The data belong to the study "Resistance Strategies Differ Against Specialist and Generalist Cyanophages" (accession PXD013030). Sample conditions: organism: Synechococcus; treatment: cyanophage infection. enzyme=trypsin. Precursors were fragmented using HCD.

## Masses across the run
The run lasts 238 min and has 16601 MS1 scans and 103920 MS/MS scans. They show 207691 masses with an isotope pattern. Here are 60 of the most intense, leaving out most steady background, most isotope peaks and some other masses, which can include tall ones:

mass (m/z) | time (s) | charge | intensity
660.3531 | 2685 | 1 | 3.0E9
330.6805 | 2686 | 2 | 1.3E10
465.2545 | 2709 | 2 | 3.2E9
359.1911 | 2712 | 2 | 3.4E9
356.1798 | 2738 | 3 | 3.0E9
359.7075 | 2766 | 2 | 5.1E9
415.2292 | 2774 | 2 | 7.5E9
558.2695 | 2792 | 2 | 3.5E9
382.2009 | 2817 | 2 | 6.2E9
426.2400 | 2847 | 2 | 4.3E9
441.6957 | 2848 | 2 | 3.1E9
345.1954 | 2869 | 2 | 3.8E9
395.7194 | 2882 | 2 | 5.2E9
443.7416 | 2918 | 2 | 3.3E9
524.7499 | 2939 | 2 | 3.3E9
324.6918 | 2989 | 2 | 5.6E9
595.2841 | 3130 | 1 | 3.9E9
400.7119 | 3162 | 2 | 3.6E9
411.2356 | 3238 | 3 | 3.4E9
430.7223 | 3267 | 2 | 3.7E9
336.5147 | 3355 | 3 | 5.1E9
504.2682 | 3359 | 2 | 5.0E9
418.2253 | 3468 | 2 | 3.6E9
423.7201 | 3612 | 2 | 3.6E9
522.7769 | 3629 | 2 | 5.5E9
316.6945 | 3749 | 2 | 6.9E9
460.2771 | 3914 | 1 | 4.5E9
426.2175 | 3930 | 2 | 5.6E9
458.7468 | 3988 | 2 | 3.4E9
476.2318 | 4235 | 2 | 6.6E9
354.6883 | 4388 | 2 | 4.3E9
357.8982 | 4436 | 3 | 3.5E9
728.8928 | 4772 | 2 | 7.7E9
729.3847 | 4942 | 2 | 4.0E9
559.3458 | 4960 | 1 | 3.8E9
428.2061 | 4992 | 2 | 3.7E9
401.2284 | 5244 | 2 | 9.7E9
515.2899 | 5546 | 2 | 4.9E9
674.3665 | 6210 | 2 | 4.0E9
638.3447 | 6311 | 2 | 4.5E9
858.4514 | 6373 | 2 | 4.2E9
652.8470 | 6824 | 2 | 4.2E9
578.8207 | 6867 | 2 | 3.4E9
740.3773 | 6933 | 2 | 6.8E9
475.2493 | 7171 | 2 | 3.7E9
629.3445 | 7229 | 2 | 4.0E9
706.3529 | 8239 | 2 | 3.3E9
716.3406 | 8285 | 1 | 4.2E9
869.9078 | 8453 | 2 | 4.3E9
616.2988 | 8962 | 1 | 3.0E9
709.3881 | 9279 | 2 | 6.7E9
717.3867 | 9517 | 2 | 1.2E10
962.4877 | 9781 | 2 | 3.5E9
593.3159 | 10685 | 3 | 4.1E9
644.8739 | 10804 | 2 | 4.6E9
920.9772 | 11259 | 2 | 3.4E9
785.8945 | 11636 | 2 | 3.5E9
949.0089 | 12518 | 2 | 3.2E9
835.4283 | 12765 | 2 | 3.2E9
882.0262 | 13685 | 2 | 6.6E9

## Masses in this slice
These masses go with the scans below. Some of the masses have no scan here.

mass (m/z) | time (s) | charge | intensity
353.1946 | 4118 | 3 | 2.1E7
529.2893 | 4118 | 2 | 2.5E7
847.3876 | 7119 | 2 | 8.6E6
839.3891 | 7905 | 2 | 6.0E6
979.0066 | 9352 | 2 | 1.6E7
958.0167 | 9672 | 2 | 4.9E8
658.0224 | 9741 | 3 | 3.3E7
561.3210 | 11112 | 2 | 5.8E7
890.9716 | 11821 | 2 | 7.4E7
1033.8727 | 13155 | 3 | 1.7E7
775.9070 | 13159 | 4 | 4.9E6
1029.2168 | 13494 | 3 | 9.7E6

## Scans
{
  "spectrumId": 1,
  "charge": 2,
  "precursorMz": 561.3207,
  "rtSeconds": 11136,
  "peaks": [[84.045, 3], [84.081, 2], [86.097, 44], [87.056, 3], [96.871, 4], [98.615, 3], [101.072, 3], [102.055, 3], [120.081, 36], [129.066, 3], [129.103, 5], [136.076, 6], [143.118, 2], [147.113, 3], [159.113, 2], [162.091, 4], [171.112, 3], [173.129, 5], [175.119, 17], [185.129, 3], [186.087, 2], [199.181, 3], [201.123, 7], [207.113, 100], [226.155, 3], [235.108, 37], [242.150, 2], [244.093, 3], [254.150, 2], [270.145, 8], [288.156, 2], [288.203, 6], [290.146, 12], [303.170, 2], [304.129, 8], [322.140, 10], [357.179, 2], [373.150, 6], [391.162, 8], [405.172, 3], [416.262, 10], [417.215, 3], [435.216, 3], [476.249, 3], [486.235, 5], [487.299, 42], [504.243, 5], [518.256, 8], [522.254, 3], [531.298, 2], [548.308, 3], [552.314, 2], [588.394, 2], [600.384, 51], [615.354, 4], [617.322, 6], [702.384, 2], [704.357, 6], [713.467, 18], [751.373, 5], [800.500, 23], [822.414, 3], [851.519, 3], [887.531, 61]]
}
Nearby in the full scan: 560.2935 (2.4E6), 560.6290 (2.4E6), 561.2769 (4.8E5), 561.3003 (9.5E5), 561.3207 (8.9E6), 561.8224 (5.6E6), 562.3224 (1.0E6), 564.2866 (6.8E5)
Proposed peptide: SFSSLIAQLR, probability 0.99
Fragment annotation: 84.045: Q-NH3 immonium, 86.097: L/I immonium, 101.072: Q immonium, 120.081: F immonium, 173.129: internal SL-CO, 175.119: y_1+, 185.129: internal IA, 201.123: internal SL, 207.113: a_2+, 235.108: b_2+, 242.150: internal QL, 270.145: internal SSL-H2O, 288.156: internal SSL, 288.203: y_2+, 304.129: b_3-H2O+, 322.140: b_3+, 391.162: b_4-H2O+, 416.262: y_3+, 487.299: y_4+, 504.243: b_5-H2O+, 522.254: b_5+, 552.314: prec-H2O++, 600.384: y_5+, 713.467: y_6+, 800.500: y_7+, 887.531: y_8+

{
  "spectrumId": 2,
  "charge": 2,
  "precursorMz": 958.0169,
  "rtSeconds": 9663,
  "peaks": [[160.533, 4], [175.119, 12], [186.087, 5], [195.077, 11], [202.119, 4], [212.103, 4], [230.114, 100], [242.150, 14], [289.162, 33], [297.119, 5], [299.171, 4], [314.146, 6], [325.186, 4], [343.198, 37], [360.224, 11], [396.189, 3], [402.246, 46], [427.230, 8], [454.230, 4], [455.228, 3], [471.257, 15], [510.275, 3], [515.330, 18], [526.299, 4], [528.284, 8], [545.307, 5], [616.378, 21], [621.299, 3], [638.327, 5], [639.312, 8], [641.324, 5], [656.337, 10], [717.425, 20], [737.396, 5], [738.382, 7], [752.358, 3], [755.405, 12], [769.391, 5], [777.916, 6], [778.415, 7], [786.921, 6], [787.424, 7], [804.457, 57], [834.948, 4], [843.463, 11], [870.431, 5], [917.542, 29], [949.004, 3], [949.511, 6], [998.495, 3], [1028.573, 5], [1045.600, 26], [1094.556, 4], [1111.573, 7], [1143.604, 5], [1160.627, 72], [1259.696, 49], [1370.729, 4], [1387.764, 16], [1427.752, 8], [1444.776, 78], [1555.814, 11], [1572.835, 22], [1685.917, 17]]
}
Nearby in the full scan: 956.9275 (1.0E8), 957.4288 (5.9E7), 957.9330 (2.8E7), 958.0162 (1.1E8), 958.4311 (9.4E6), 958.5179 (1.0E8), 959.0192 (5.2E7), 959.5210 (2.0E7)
Proposed peptide: TQLQGQVDQLSTTIINR, probability 0.99
Fragment annotation: 175.119: y_1+, 186.087: internal QG, 202.119: a_2+, 212.103: b_2-H2O+, 230.114: b_2+, 242.150: internal QL, 289.162: y_2+, 299.171: internal LQG, 314.146: internal QGQ, 325.186: b_3-H2O+, 343.198: b_3+, 402.246: y_3+, 427.230: internal QLQG, 454.230: b_4-NH3+, 471.257: b_4+, 515.330: y_4+, 616.378: y_5+, 638.327: b_6-H2O+, 639.312: b_6-NH3+, 656.337: b_6+, 717.425: y_6+, 737.396: b_7-H2O+, 738.382: b_7-NH3+, 755.405: b_7+, 777.916: y_14-H2O++, 778.415: y_14-NH3++, 786.921: y_14++, 787.424: y_7-NH3+, 804.457: y_7+, 834.948: y_15-NH3++, 843.463: y_15++, 870.431: b_8+, 917.542: y_8+, 949.004: prec-H2O++, 949.511: prec-NH3++, 998.495: b_9+, 1028.573: y_9-NH3+, 1045.600: y_9+, 1094.556: b_10-NH3+, 1111.573: b_10+, 1143.604: y_10-NH3+, 1160.627: y_10+, 1259.696: y_11+, 1370.729: y_12-NH3+, 1387.764: y_12+, 1427.752: y_13-NH3+, 1444.776: y_13+, 1555.814: y_14-NH3+, 1572.835: y_14+, 1685.917: y_15+

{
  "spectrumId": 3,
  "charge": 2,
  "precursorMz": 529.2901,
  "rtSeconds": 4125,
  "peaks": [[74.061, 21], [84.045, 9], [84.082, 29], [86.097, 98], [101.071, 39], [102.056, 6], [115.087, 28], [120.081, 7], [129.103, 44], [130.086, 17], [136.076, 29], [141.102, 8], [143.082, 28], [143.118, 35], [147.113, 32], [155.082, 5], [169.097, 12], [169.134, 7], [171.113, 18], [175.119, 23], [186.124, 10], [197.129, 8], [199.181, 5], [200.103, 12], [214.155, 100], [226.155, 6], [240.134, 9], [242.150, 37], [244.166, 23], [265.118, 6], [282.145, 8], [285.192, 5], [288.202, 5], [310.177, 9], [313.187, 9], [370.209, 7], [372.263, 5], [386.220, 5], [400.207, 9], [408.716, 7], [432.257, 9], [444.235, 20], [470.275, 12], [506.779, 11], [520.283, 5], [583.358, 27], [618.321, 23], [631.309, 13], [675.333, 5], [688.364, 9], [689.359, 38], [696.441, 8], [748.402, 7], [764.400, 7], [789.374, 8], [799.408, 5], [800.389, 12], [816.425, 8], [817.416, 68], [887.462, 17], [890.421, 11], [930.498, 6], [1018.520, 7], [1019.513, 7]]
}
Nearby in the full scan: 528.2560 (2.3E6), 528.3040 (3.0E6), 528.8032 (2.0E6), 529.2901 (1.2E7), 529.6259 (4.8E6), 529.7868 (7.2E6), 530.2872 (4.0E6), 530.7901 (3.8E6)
Proposed peptide: GLAK(cam)SSFYK, probability 0.90
Fragment annotation: 84.082: K-NH3 immonium, 86.097: L/I immonium, 120.081: F immonium, 129.103: y_1-H2O+, 130.086: y_1-NH3+, 136.076: Y immonium, 143.118: a_2+, 147.113: y_1+, 171.113: b_2+, 214.155: a_3+, 242.150: b_3+, 310.177: y_2+, 400.207: y_6-NH3++, 408.716: y_6++, 444.235: y_7++, 520.283: prec-H2O++, 631.309: y_5+, 748.402: b_7+, 816.425: y_6+, 887.462: y_7+

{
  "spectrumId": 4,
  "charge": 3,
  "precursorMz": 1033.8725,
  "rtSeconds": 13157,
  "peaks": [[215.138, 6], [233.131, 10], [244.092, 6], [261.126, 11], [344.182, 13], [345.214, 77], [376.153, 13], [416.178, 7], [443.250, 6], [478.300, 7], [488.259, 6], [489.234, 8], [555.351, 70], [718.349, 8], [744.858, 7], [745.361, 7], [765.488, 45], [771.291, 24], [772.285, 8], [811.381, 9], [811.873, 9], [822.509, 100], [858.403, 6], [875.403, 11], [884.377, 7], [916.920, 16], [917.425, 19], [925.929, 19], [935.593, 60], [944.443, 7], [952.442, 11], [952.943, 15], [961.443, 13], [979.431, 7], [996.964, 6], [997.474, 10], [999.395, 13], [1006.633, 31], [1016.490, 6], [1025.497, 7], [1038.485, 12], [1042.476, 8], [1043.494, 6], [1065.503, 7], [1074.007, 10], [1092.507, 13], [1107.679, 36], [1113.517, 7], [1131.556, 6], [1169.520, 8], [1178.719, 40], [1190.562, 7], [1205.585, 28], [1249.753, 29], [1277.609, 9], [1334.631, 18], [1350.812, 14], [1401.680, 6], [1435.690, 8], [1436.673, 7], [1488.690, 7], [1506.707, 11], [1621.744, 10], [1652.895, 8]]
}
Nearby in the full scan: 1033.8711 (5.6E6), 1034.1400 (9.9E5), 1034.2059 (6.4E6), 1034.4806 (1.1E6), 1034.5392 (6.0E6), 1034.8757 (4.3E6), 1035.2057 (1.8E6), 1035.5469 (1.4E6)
Proposed peptide: M(ox)LDLSC(cam)DKIIETADQTAATAIGPIPLPTK, probability 0.99
Fragment annotation: 233.131: a_2+, 244.092: internal DQ, 261.126: b_2+, 344.182: internal IET, 345.214: y_3+, 376.153: b_3+, 416.178: internal TADQ, 489.234: b_4+, 555.351: y_5+, 718.349: b_12++, 744.858: b_13-H2O++, 745.361: b_13-NH3++, 765.488: y_7+, 811.381: b_14++, 822.509: y_8+, 875.403: b_15++, 916.920: b_16-H2O++, 917.425: b_16-NH3++, 925.929: b_16++, 935.593: y_9+, 952.442: b_17-H2O++, 952.943: b_17-NH3++, 961.443: b_17++, 979.431: b_8+, 996.964: b_18++, 997.474: b_18++ iso1, 1006.633: y_10+, 1038.485: b_19-H2O++, 1074.007: b_20-H2O++, 1092.507: b_9+, 1107.679: y_11+, 1178.719: y_12+, 1205.585: b_10+, 1249.753: y_13+, 1334.631: b_11+, 1350.812: y_14+, 1435.690: b_12+, 1488.690: b_13-H2O+, 1506.707: b_13+, 1621.744: b_14+

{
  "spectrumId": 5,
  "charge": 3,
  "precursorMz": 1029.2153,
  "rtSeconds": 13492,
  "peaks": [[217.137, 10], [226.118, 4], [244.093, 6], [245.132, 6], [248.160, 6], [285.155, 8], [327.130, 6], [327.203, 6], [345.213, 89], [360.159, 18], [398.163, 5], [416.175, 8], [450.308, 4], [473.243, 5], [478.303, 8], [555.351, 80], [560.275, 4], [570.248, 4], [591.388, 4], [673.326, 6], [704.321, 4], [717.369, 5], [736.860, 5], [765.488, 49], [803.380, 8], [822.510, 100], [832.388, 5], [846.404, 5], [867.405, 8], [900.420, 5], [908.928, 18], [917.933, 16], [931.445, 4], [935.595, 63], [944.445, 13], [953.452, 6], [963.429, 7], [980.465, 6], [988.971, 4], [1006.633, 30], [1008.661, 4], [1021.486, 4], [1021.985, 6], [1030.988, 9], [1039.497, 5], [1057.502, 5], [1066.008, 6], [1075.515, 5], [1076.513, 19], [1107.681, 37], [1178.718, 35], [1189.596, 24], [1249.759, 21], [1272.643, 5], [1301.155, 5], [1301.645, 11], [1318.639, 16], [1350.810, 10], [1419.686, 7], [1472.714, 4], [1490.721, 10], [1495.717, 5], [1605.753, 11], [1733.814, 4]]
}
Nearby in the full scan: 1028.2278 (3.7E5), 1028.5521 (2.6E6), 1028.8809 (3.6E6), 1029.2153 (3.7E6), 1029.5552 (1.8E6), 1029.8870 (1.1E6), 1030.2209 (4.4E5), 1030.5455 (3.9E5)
Proposed peptide: MLDLSC(cam)DKIIETADQTAATAIGPIPLPTK with an M+2 precursor, probability 0.90
Fragment annotation: 217.137: a_2+, 244.093: internal DQ, 245.132: b_2+, 248.160: y_2+, 327.203: y_3-H2O+, 345.213: y_3+, 360.159: b_3+, 416.175: internal TADQ, 473.243: b_4+, 555.351: y_5+, 560.275: b_5+, 736.860: b_13-H2O++, 765.488: y_7+, 803.380: b_14++, 822.510: y_8+, 867.405: b_15++, 908.928: b_16-H2O++, 917.933: b_16++, 935.595: y_9+, 944.445: b_17-H2O++, 953.452: b_17++, 963.429: b_8+, 980.465: b_18-NH3++, 988.971: b_18++, 1006.633: y_10+, 1030.988: b_19-NH3++, 1039.497: b_19++, 1066.008: b_20-H2O++, 1076.513: b_9+, 1107.681: y_11+, 1178.718: y_12+, 1189.596: b_10+, 1249.759: y_13+, 1318.639: b_11+, 1350.810: y_14+, 1419.686: b_12+, 1472.714: b_13-H2O+, 1490.721: b_13+, 1605.753: b_14+, 1733.814: b_15+

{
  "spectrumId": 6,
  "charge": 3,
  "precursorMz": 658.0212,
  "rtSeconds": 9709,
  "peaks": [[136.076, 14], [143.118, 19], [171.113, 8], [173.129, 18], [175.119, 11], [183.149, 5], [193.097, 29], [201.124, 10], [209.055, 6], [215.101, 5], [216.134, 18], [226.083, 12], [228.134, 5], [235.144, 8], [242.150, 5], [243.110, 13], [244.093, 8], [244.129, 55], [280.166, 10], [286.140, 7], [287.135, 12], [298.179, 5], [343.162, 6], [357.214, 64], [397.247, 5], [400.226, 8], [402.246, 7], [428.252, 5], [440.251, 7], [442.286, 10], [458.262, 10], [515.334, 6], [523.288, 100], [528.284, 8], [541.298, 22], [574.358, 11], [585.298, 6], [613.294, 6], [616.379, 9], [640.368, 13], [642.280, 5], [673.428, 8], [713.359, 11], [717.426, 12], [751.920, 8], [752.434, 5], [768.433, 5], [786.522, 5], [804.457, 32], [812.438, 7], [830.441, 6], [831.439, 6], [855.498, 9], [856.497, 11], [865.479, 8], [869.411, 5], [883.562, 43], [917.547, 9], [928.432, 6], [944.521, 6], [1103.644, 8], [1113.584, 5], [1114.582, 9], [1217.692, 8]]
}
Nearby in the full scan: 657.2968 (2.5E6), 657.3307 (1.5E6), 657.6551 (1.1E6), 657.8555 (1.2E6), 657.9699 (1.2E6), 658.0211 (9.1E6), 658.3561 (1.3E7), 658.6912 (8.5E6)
Compared with scan 2, this peptide measures about 57.02 Da heavier. Shared peaks include that scan's y_1+, y_3+, y_4+, y_5+, y_6+, y_7+ and y_8+. Shifted by that mass: that scan's b_2+ to 287.135, b_3+ to 400.226, b_4+ to 528.284, b_6+ to 713.359, b_7+ to 812.438.
Proposed peptide: (cam)-TQLQGQVDQLSTTIINR, probability 0.70
Fragment annotation: 175.119: y_1+, 287.135: b_2+, 400.226: b_3+, 402.246: y_3+, 515.334: y_4+, 528.284: b_4+, 585.298: b_5+, 616.379: y_5+, 713.359: b_6+, 717.426: y_6+, 804.457: y_7+, 812.438: b_7+, 917.547: y_8+

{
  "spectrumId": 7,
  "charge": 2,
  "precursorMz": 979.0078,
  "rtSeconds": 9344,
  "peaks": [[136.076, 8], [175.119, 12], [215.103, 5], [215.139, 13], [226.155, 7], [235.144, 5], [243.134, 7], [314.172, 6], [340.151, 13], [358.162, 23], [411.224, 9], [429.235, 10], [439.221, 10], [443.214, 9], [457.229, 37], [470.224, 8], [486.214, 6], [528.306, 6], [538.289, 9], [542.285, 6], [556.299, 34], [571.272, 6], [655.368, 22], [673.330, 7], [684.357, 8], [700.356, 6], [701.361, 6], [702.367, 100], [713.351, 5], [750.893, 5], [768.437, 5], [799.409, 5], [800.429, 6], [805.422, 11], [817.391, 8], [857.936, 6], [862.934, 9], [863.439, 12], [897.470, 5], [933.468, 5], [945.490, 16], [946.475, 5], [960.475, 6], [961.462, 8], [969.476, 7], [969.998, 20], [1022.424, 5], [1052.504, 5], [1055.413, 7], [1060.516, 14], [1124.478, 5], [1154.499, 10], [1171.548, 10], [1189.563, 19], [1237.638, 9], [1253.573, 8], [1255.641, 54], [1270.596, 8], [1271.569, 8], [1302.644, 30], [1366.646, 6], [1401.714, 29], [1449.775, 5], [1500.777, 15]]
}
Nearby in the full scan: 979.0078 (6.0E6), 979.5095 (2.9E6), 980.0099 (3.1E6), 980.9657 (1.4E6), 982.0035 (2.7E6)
Proposed peptide: EIDVVVLEDKDPKEDTL, probability 0.99
Fragment annotation: 215.103: internal DV, 215.139: a_2+, 226.155: internal PK, 243.134: b_2+, 314.172: internal DVV, 340.151: b_3-H2O+, 358.162: b_3+, 429.235: a_4+, 439.221: b_4-H2O+, 457.229: b_4+, 470.224: internal DPKE, 528.306: a_5+, 538.289: b_5-H2O+, 556.299: b_5+, 571.272: internal PKEDT, 655.368: b_6+, 684.357: y_6-H2O+, 701.361: y_12++, 702.367: y_6+, 750.893: y_13++, 800.429: y_14++, 805.422: b_14++, 817.391: y_7+, 857.936: y_15++, 862.934: b_15++, 863.439: b_15++ iso1, 945.490: y_8+, 969.998: prec-H2O++, 1060.516: y_9+, 1171.548: y_10-H2O+, 1189.563: y_10+, 1237.638: b_11-H2O+, 1255.641: b_11+, 1302.644: y_11+, 1401.714: y_12+, 1500.777: y_13+

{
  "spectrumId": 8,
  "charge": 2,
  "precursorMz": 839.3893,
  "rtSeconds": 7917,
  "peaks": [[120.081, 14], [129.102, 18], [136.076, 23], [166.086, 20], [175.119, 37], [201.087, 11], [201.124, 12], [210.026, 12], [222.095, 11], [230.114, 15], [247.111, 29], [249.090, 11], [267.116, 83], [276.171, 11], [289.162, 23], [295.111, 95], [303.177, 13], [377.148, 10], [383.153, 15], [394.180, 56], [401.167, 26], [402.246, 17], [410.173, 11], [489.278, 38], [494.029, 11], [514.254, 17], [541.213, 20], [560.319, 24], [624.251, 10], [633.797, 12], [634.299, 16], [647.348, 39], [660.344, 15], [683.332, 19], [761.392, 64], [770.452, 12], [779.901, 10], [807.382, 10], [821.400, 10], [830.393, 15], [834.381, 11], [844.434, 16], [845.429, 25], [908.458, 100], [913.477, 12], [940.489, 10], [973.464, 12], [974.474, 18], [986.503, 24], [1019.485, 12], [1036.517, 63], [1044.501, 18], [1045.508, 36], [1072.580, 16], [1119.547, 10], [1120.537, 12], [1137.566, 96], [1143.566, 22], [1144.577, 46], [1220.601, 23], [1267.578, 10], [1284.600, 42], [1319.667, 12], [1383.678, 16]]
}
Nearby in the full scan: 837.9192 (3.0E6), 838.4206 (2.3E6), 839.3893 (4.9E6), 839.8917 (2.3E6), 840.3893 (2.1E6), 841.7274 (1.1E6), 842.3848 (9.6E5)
Proposed peptide: MYVM(ox)TQFNSASLNR, probability 0.99
Fragment annotation: 120.081: F immonium, 136.076: Y immonium, 175.119: y_1+, 201.124: internal SL, 230.114: internal TQ, 247.111: internal VM(ox), 249.090: internal M(ox)T, 267.116: a_2+, 289.162: y_2+, 295.111: b_2+, 377.148: internal M(ox)TQ, 394.180: b_3+, 402.246: y_3+, 410.173: internal YVM(ox), 489.278: y_4+, 541.213: b_4+, 560.319: y_5+, 624.251: b_5-H2O+, 633.797: y_11-H2O++, 634.299: y_11-H2O++ iso1, 647.348: y_6+, 683.332: y_12-H2O++, 761.392: y_7+, 908.458: y_8+, 1019.485: y_9-NH3+, 1036.517: y_9+, 1119.547: y_10-H2O+, 1120.537: y_10-NH3+, 1137.566: y_10+, 1220.601: y_11-CH4SO+, 1267.578: y_11-NH3+, 1284.600: y_11+, 1319.667: y_12-CH4SO+, 1383.678: y_12+

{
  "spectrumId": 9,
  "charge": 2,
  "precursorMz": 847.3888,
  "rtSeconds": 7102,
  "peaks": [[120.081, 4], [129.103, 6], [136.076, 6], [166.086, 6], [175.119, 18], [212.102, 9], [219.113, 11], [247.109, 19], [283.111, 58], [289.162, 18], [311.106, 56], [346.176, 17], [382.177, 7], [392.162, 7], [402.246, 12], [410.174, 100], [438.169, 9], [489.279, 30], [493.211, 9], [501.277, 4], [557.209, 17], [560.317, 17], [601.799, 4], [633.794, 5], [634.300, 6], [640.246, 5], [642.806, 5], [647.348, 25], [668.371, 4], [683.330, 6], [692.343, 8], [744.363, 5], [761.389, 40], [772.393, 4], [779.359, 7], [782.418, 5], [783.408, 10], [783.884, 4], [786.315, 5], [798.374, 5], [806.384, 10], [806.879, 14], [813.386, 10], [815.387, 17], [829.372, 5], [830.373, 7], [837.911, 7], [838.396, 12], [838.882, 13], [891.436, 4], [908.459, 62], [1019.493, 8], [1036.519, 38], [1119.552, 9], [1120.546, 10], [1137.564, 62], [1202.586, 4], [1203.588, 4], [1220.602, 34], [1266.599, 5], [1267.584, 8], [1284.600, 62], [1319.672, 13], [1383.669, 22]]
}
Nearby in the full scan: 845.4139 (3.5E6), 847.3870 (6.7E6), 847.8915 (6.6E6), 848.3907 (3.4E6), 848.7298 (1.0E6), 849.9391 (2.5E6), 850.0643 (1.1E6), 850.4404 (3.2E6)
Against scan 8, this peptide measures about 16.00 Da heavier. The peaks in common include that scan's y_5+, y_6+, y_7+, y_8+, y_9+, y_10+, y_11+ and y_12+. Moved by the same mass: scan 8's b_2+ to 311.106, b_3+ to 410.174, b_4+ to 557.209.
Proposed peptide: M(ox)YVM(ox)TQFNSASLNR, probability 0.99
Fragment annotation: 120.081: F immonium, 136.076: Y immonium, 175.119: y_1+, 247.109: b_2-CH4SO+, 283.111: a_2+, 289.162: y_2+, 311.106: b_2+, 346.176: b_3-CH4SO+, 382.177: a_3+, 392.162: b_3-H2O+, 402.246: y_3+, 410.174: b_3+, 489.279: y_4+, 493.211: b_4-CH4SO+, 557.209: b_4+, 560.317: y_5+, 633.794: y_11-H2O++, 634.300: y_11-H2O++ iso1, 640.246: b_5-H2O+, 642.806: y_11++, 647.348: y_6+, 683.330: y_12-H2O++, 692.343: y_12++, 744.363: y_7-NH3+, 761.389: y_7+, 786.315: b_6+, 815.387: prec-CH4SO++, 838.882: prec-NH3++, 891.436: y_8-NH3+, 908.459: y_8+, 1019.493: y_9-NH3+, 1036.519: y_9+, 1119.552: y_10-H2O+, 1120.546: y_10-NH3+, 1137.564: y_10+, 1220.602: y_11-CH4SO+, 1266.599: y_11-H2O+, 1267.584: y_11-NH3+, 1284.600: y_11+, 1319.672: y_12-CH4SO+, 1383.669: y_12+

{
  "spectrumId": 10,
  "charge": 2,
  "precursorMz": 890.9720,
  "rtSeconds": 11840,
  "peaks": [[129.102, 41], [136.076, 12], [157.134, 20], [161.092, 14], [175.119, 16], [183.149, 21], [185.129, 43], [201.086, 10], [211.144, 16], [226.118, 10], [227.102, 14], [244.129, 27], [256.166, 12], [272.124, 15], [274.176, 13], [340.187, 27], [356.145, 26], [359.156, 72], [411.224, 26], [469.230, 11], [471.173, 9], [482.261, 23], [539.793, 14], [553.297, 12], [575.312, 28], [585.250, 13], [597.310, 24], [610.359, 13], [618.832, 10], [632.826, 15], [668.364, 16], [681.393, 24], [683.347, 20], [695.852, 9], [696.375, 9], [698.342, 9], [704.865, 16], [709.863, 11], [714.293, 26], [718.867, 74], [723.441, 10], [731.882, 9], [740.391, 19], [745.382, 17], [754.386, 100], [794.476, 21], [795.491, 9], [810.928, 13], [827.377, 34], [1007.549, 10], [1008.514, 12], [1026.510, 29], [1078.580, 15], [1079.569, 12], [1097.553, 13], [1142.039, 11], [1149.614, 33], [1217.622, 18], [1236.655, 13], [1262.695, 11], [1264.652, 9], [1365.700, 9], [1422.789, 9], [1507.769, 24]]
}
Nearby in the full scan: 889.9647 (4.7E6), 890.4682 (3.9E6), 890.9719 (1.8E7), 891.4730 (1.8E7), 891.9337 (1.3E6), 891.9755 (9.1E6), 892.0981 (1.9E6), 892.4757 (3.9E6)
Proposed peptide: SGVDPEELKAPIEAALAA, probability 0.99
Fragment annotation: 157.134: internal AL-CO, 161.092: y_2+, 183.149: internal PI-CO, 185.129: internal AL, 201.086: internal EA, 211.144: internal PI, 226.118: b_3-H2O+, 227.102: internal PE, 244.129: b_3+, 256.166: y_3-H2O+, 272.124: internal GVD, 274.176: y_3+, 340.187: internal PIE, 356.145: internal PEE, 359.156: b_4+, 411.224: internal APIE, 469.230: b_9-H2O++, 471.173: internal DPEE, 482.261: internal PIEAA, 585.250: b_6+, 618.832: b_12++, 668.364: internal PEELKA, 683.347: b_13++, 709.863: b_14-H2O++, 714.293: b_7+, 718.867: b_14++, 745.382: b_15-H2O++, 754.386: b_15++, 810.928: b_16++, 827.377: b_8+, 1026.510: b_10+, 1236.655: b_12+, 1365.700: b_13+, 1422.789: y_14+, 1507.769: b_15+

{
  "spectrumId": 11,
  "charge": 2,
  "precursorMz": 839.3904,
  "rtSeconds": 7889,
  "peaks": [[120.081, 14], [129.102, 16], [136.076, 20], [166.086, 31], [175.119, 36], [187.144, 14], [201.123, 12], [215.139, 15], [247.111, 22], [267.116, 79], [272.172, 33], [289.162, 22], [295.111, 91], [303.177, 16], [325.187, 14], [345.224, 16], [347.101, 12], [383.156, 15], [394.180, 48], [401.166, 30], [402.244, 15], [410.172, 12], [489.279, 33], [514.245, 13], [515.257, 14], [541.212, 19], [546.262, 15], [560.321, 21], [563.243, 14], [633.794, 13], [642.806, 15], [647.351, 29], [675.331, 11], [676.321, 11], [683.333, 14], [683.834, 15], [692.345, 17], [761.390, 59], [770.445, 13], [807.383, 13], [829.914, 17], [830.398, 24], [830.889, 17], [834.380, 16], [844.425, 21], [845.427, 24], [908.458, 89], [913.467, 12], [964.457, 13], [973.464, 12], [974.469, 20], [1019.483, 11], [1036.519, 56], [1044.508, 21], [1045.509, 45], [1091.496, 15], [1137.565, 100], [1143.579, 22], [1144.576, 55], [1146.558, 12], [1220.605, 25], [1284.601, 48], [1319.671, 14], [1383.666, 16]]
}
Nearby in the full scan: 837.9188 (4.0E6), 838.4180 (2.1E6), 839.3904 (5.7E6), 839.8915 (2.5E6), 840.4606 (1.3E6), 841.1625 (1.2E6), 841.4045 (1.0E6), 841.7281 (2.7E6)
Same precursor as scan 8 and at about the same time. Shared peaks include scan 8's y_5+, y_6+, y_7+, y_8+, y_9+, y_10+, y_11+ and y_12+.
Proposed peptide: MYVM(ox)TQFNSASLNR, probability 0.99
Fragment annotation: 120.081: F immonium, 136.076: Y immonium, 175.119: y_1+, 201.123: internal SL, 247.111: internal VM(ox), 267.116: a_2+, 289.162: y_2+, 295.111: b_2+, 394.180: b_3+, 402.244: y_3+, 410.172: internal YVM(ox), 489.279: y_4+, 541.212: b_4+, 560.321: y_5+, 633.794: y_11-H2O++, 642.806: y_11++, 647.351: y_6+, 683.333: y_12-H2O++, 683.834: y_12-H2O++ iso1, 692.345: y_12++, 761.390: y_7+, 908.458: y_8+, 1019.483: y_9-NH3+, 1036.519: y_9+, 1137.565: y_10+, 1220.605: y_11-CH4SO+, 1284.601: y_11+, 1319.671: y_12-CH4SO+, 1383.666: y_12+
Probable co-eluting peptide: DTTTIVAEGNEAAVGAR/2 at m/z 837.92, with 303.177: y_3+, 844.425: y_9+, 973.464: y_10+, 1044.508: y_11+, 1143.579: y_12+

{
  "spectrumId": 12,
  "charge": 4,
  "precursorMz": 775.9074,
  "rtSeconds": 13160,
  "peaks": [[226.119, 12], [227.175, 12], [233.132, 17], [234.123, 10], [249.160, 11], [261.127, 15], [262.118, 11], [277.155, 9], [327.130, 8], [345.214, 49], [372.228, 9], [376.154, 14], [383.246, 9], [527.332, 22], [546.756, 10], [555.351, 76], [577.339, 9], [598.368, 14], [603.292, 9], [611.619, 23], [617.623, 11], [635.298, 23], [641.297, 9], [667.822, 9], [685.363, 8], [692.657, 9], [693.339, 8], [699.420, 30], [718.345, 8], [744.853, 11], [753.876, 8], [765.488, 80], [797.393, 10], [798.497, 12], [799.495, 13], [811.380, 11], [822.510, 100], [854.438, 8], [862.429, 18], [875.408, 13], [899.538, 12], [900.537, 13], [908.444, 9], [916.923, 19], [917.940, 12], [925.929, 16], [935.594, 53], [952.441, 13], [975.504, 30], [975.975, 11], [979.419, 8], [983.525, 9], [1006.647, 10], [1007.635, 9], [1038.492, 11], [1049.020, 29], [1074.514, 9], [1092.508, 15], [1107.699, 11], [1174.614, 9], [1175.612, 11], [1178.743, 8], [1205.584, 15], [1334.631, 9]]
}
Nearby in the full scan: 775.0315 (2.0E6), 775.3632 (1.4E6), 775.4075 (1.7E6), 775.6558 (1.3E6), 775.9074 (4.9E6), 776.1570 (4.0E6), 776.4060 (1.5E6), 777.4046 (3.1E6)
Proposed peptide: M(ox)LDLSC(cam)DKIIETADQTAATAIGPIPLPTK with an M+1 precursor, probability 0.99
Fragment annotation: 227.175: internal II, 233.132: a_2+, 261.127: b_2+, 345.214: y_3+, 376.154: b_3+, 383.246: y_7++, 546.756: b_9++, 555.351: y_5+, 603.292: b_10++, 667.822: b_11++, 718.345: b_12++, 744.853: b_13-H2O++, 765.488: y_7+, 811.380: b_14++, 822.510: y_8+, 875.408: b_15++, 916.923: b_16-H2O++, 925.929: b_16++, 935.594: y_9+, 952.441: b_17-H2O++, 979.419: b_8+, 1038.492: b_19-H2O++, 1092.508: b_9+, 1205.584: b_10+, 1334.631: b_11+

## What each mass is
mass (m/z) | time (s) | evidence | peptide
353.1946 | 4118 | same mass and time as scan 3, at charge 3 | GLAK(cam)SSFYK
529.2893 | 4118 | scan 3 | GLAK(cam)SSFYK
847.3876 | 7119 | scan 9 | M(ox)YVM(ox)TQFNSASLNR
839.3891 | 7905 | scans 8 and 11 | MYVM(ox)TQFNSASLNR
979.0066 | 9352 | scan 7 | EIDVVVLEDKDPKEDTL
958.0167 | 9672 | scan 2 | TQLQGQVDQLSTTIINR
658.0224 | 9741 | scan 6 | (cam)-TQLQGQVDQLSTTIINR (uncertain)
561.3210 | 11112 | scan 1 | SFSSLIAQLR
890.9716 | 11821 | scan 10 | SGVDPEELKAPIEAALAA
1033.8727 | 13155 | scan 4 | M(ox)LDLSC(cam)DKIIETADQTAATAIGPIPLPTK
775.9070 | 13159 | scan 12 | M(ox)LDLSC(cam)DKIIETADQTAATAIGPIPLPTK with an M+1 precursor
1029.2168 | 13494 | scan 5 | MLDLSC(cam)DKIIETADQTAATAIGPIPLPTK with an M+2 precursor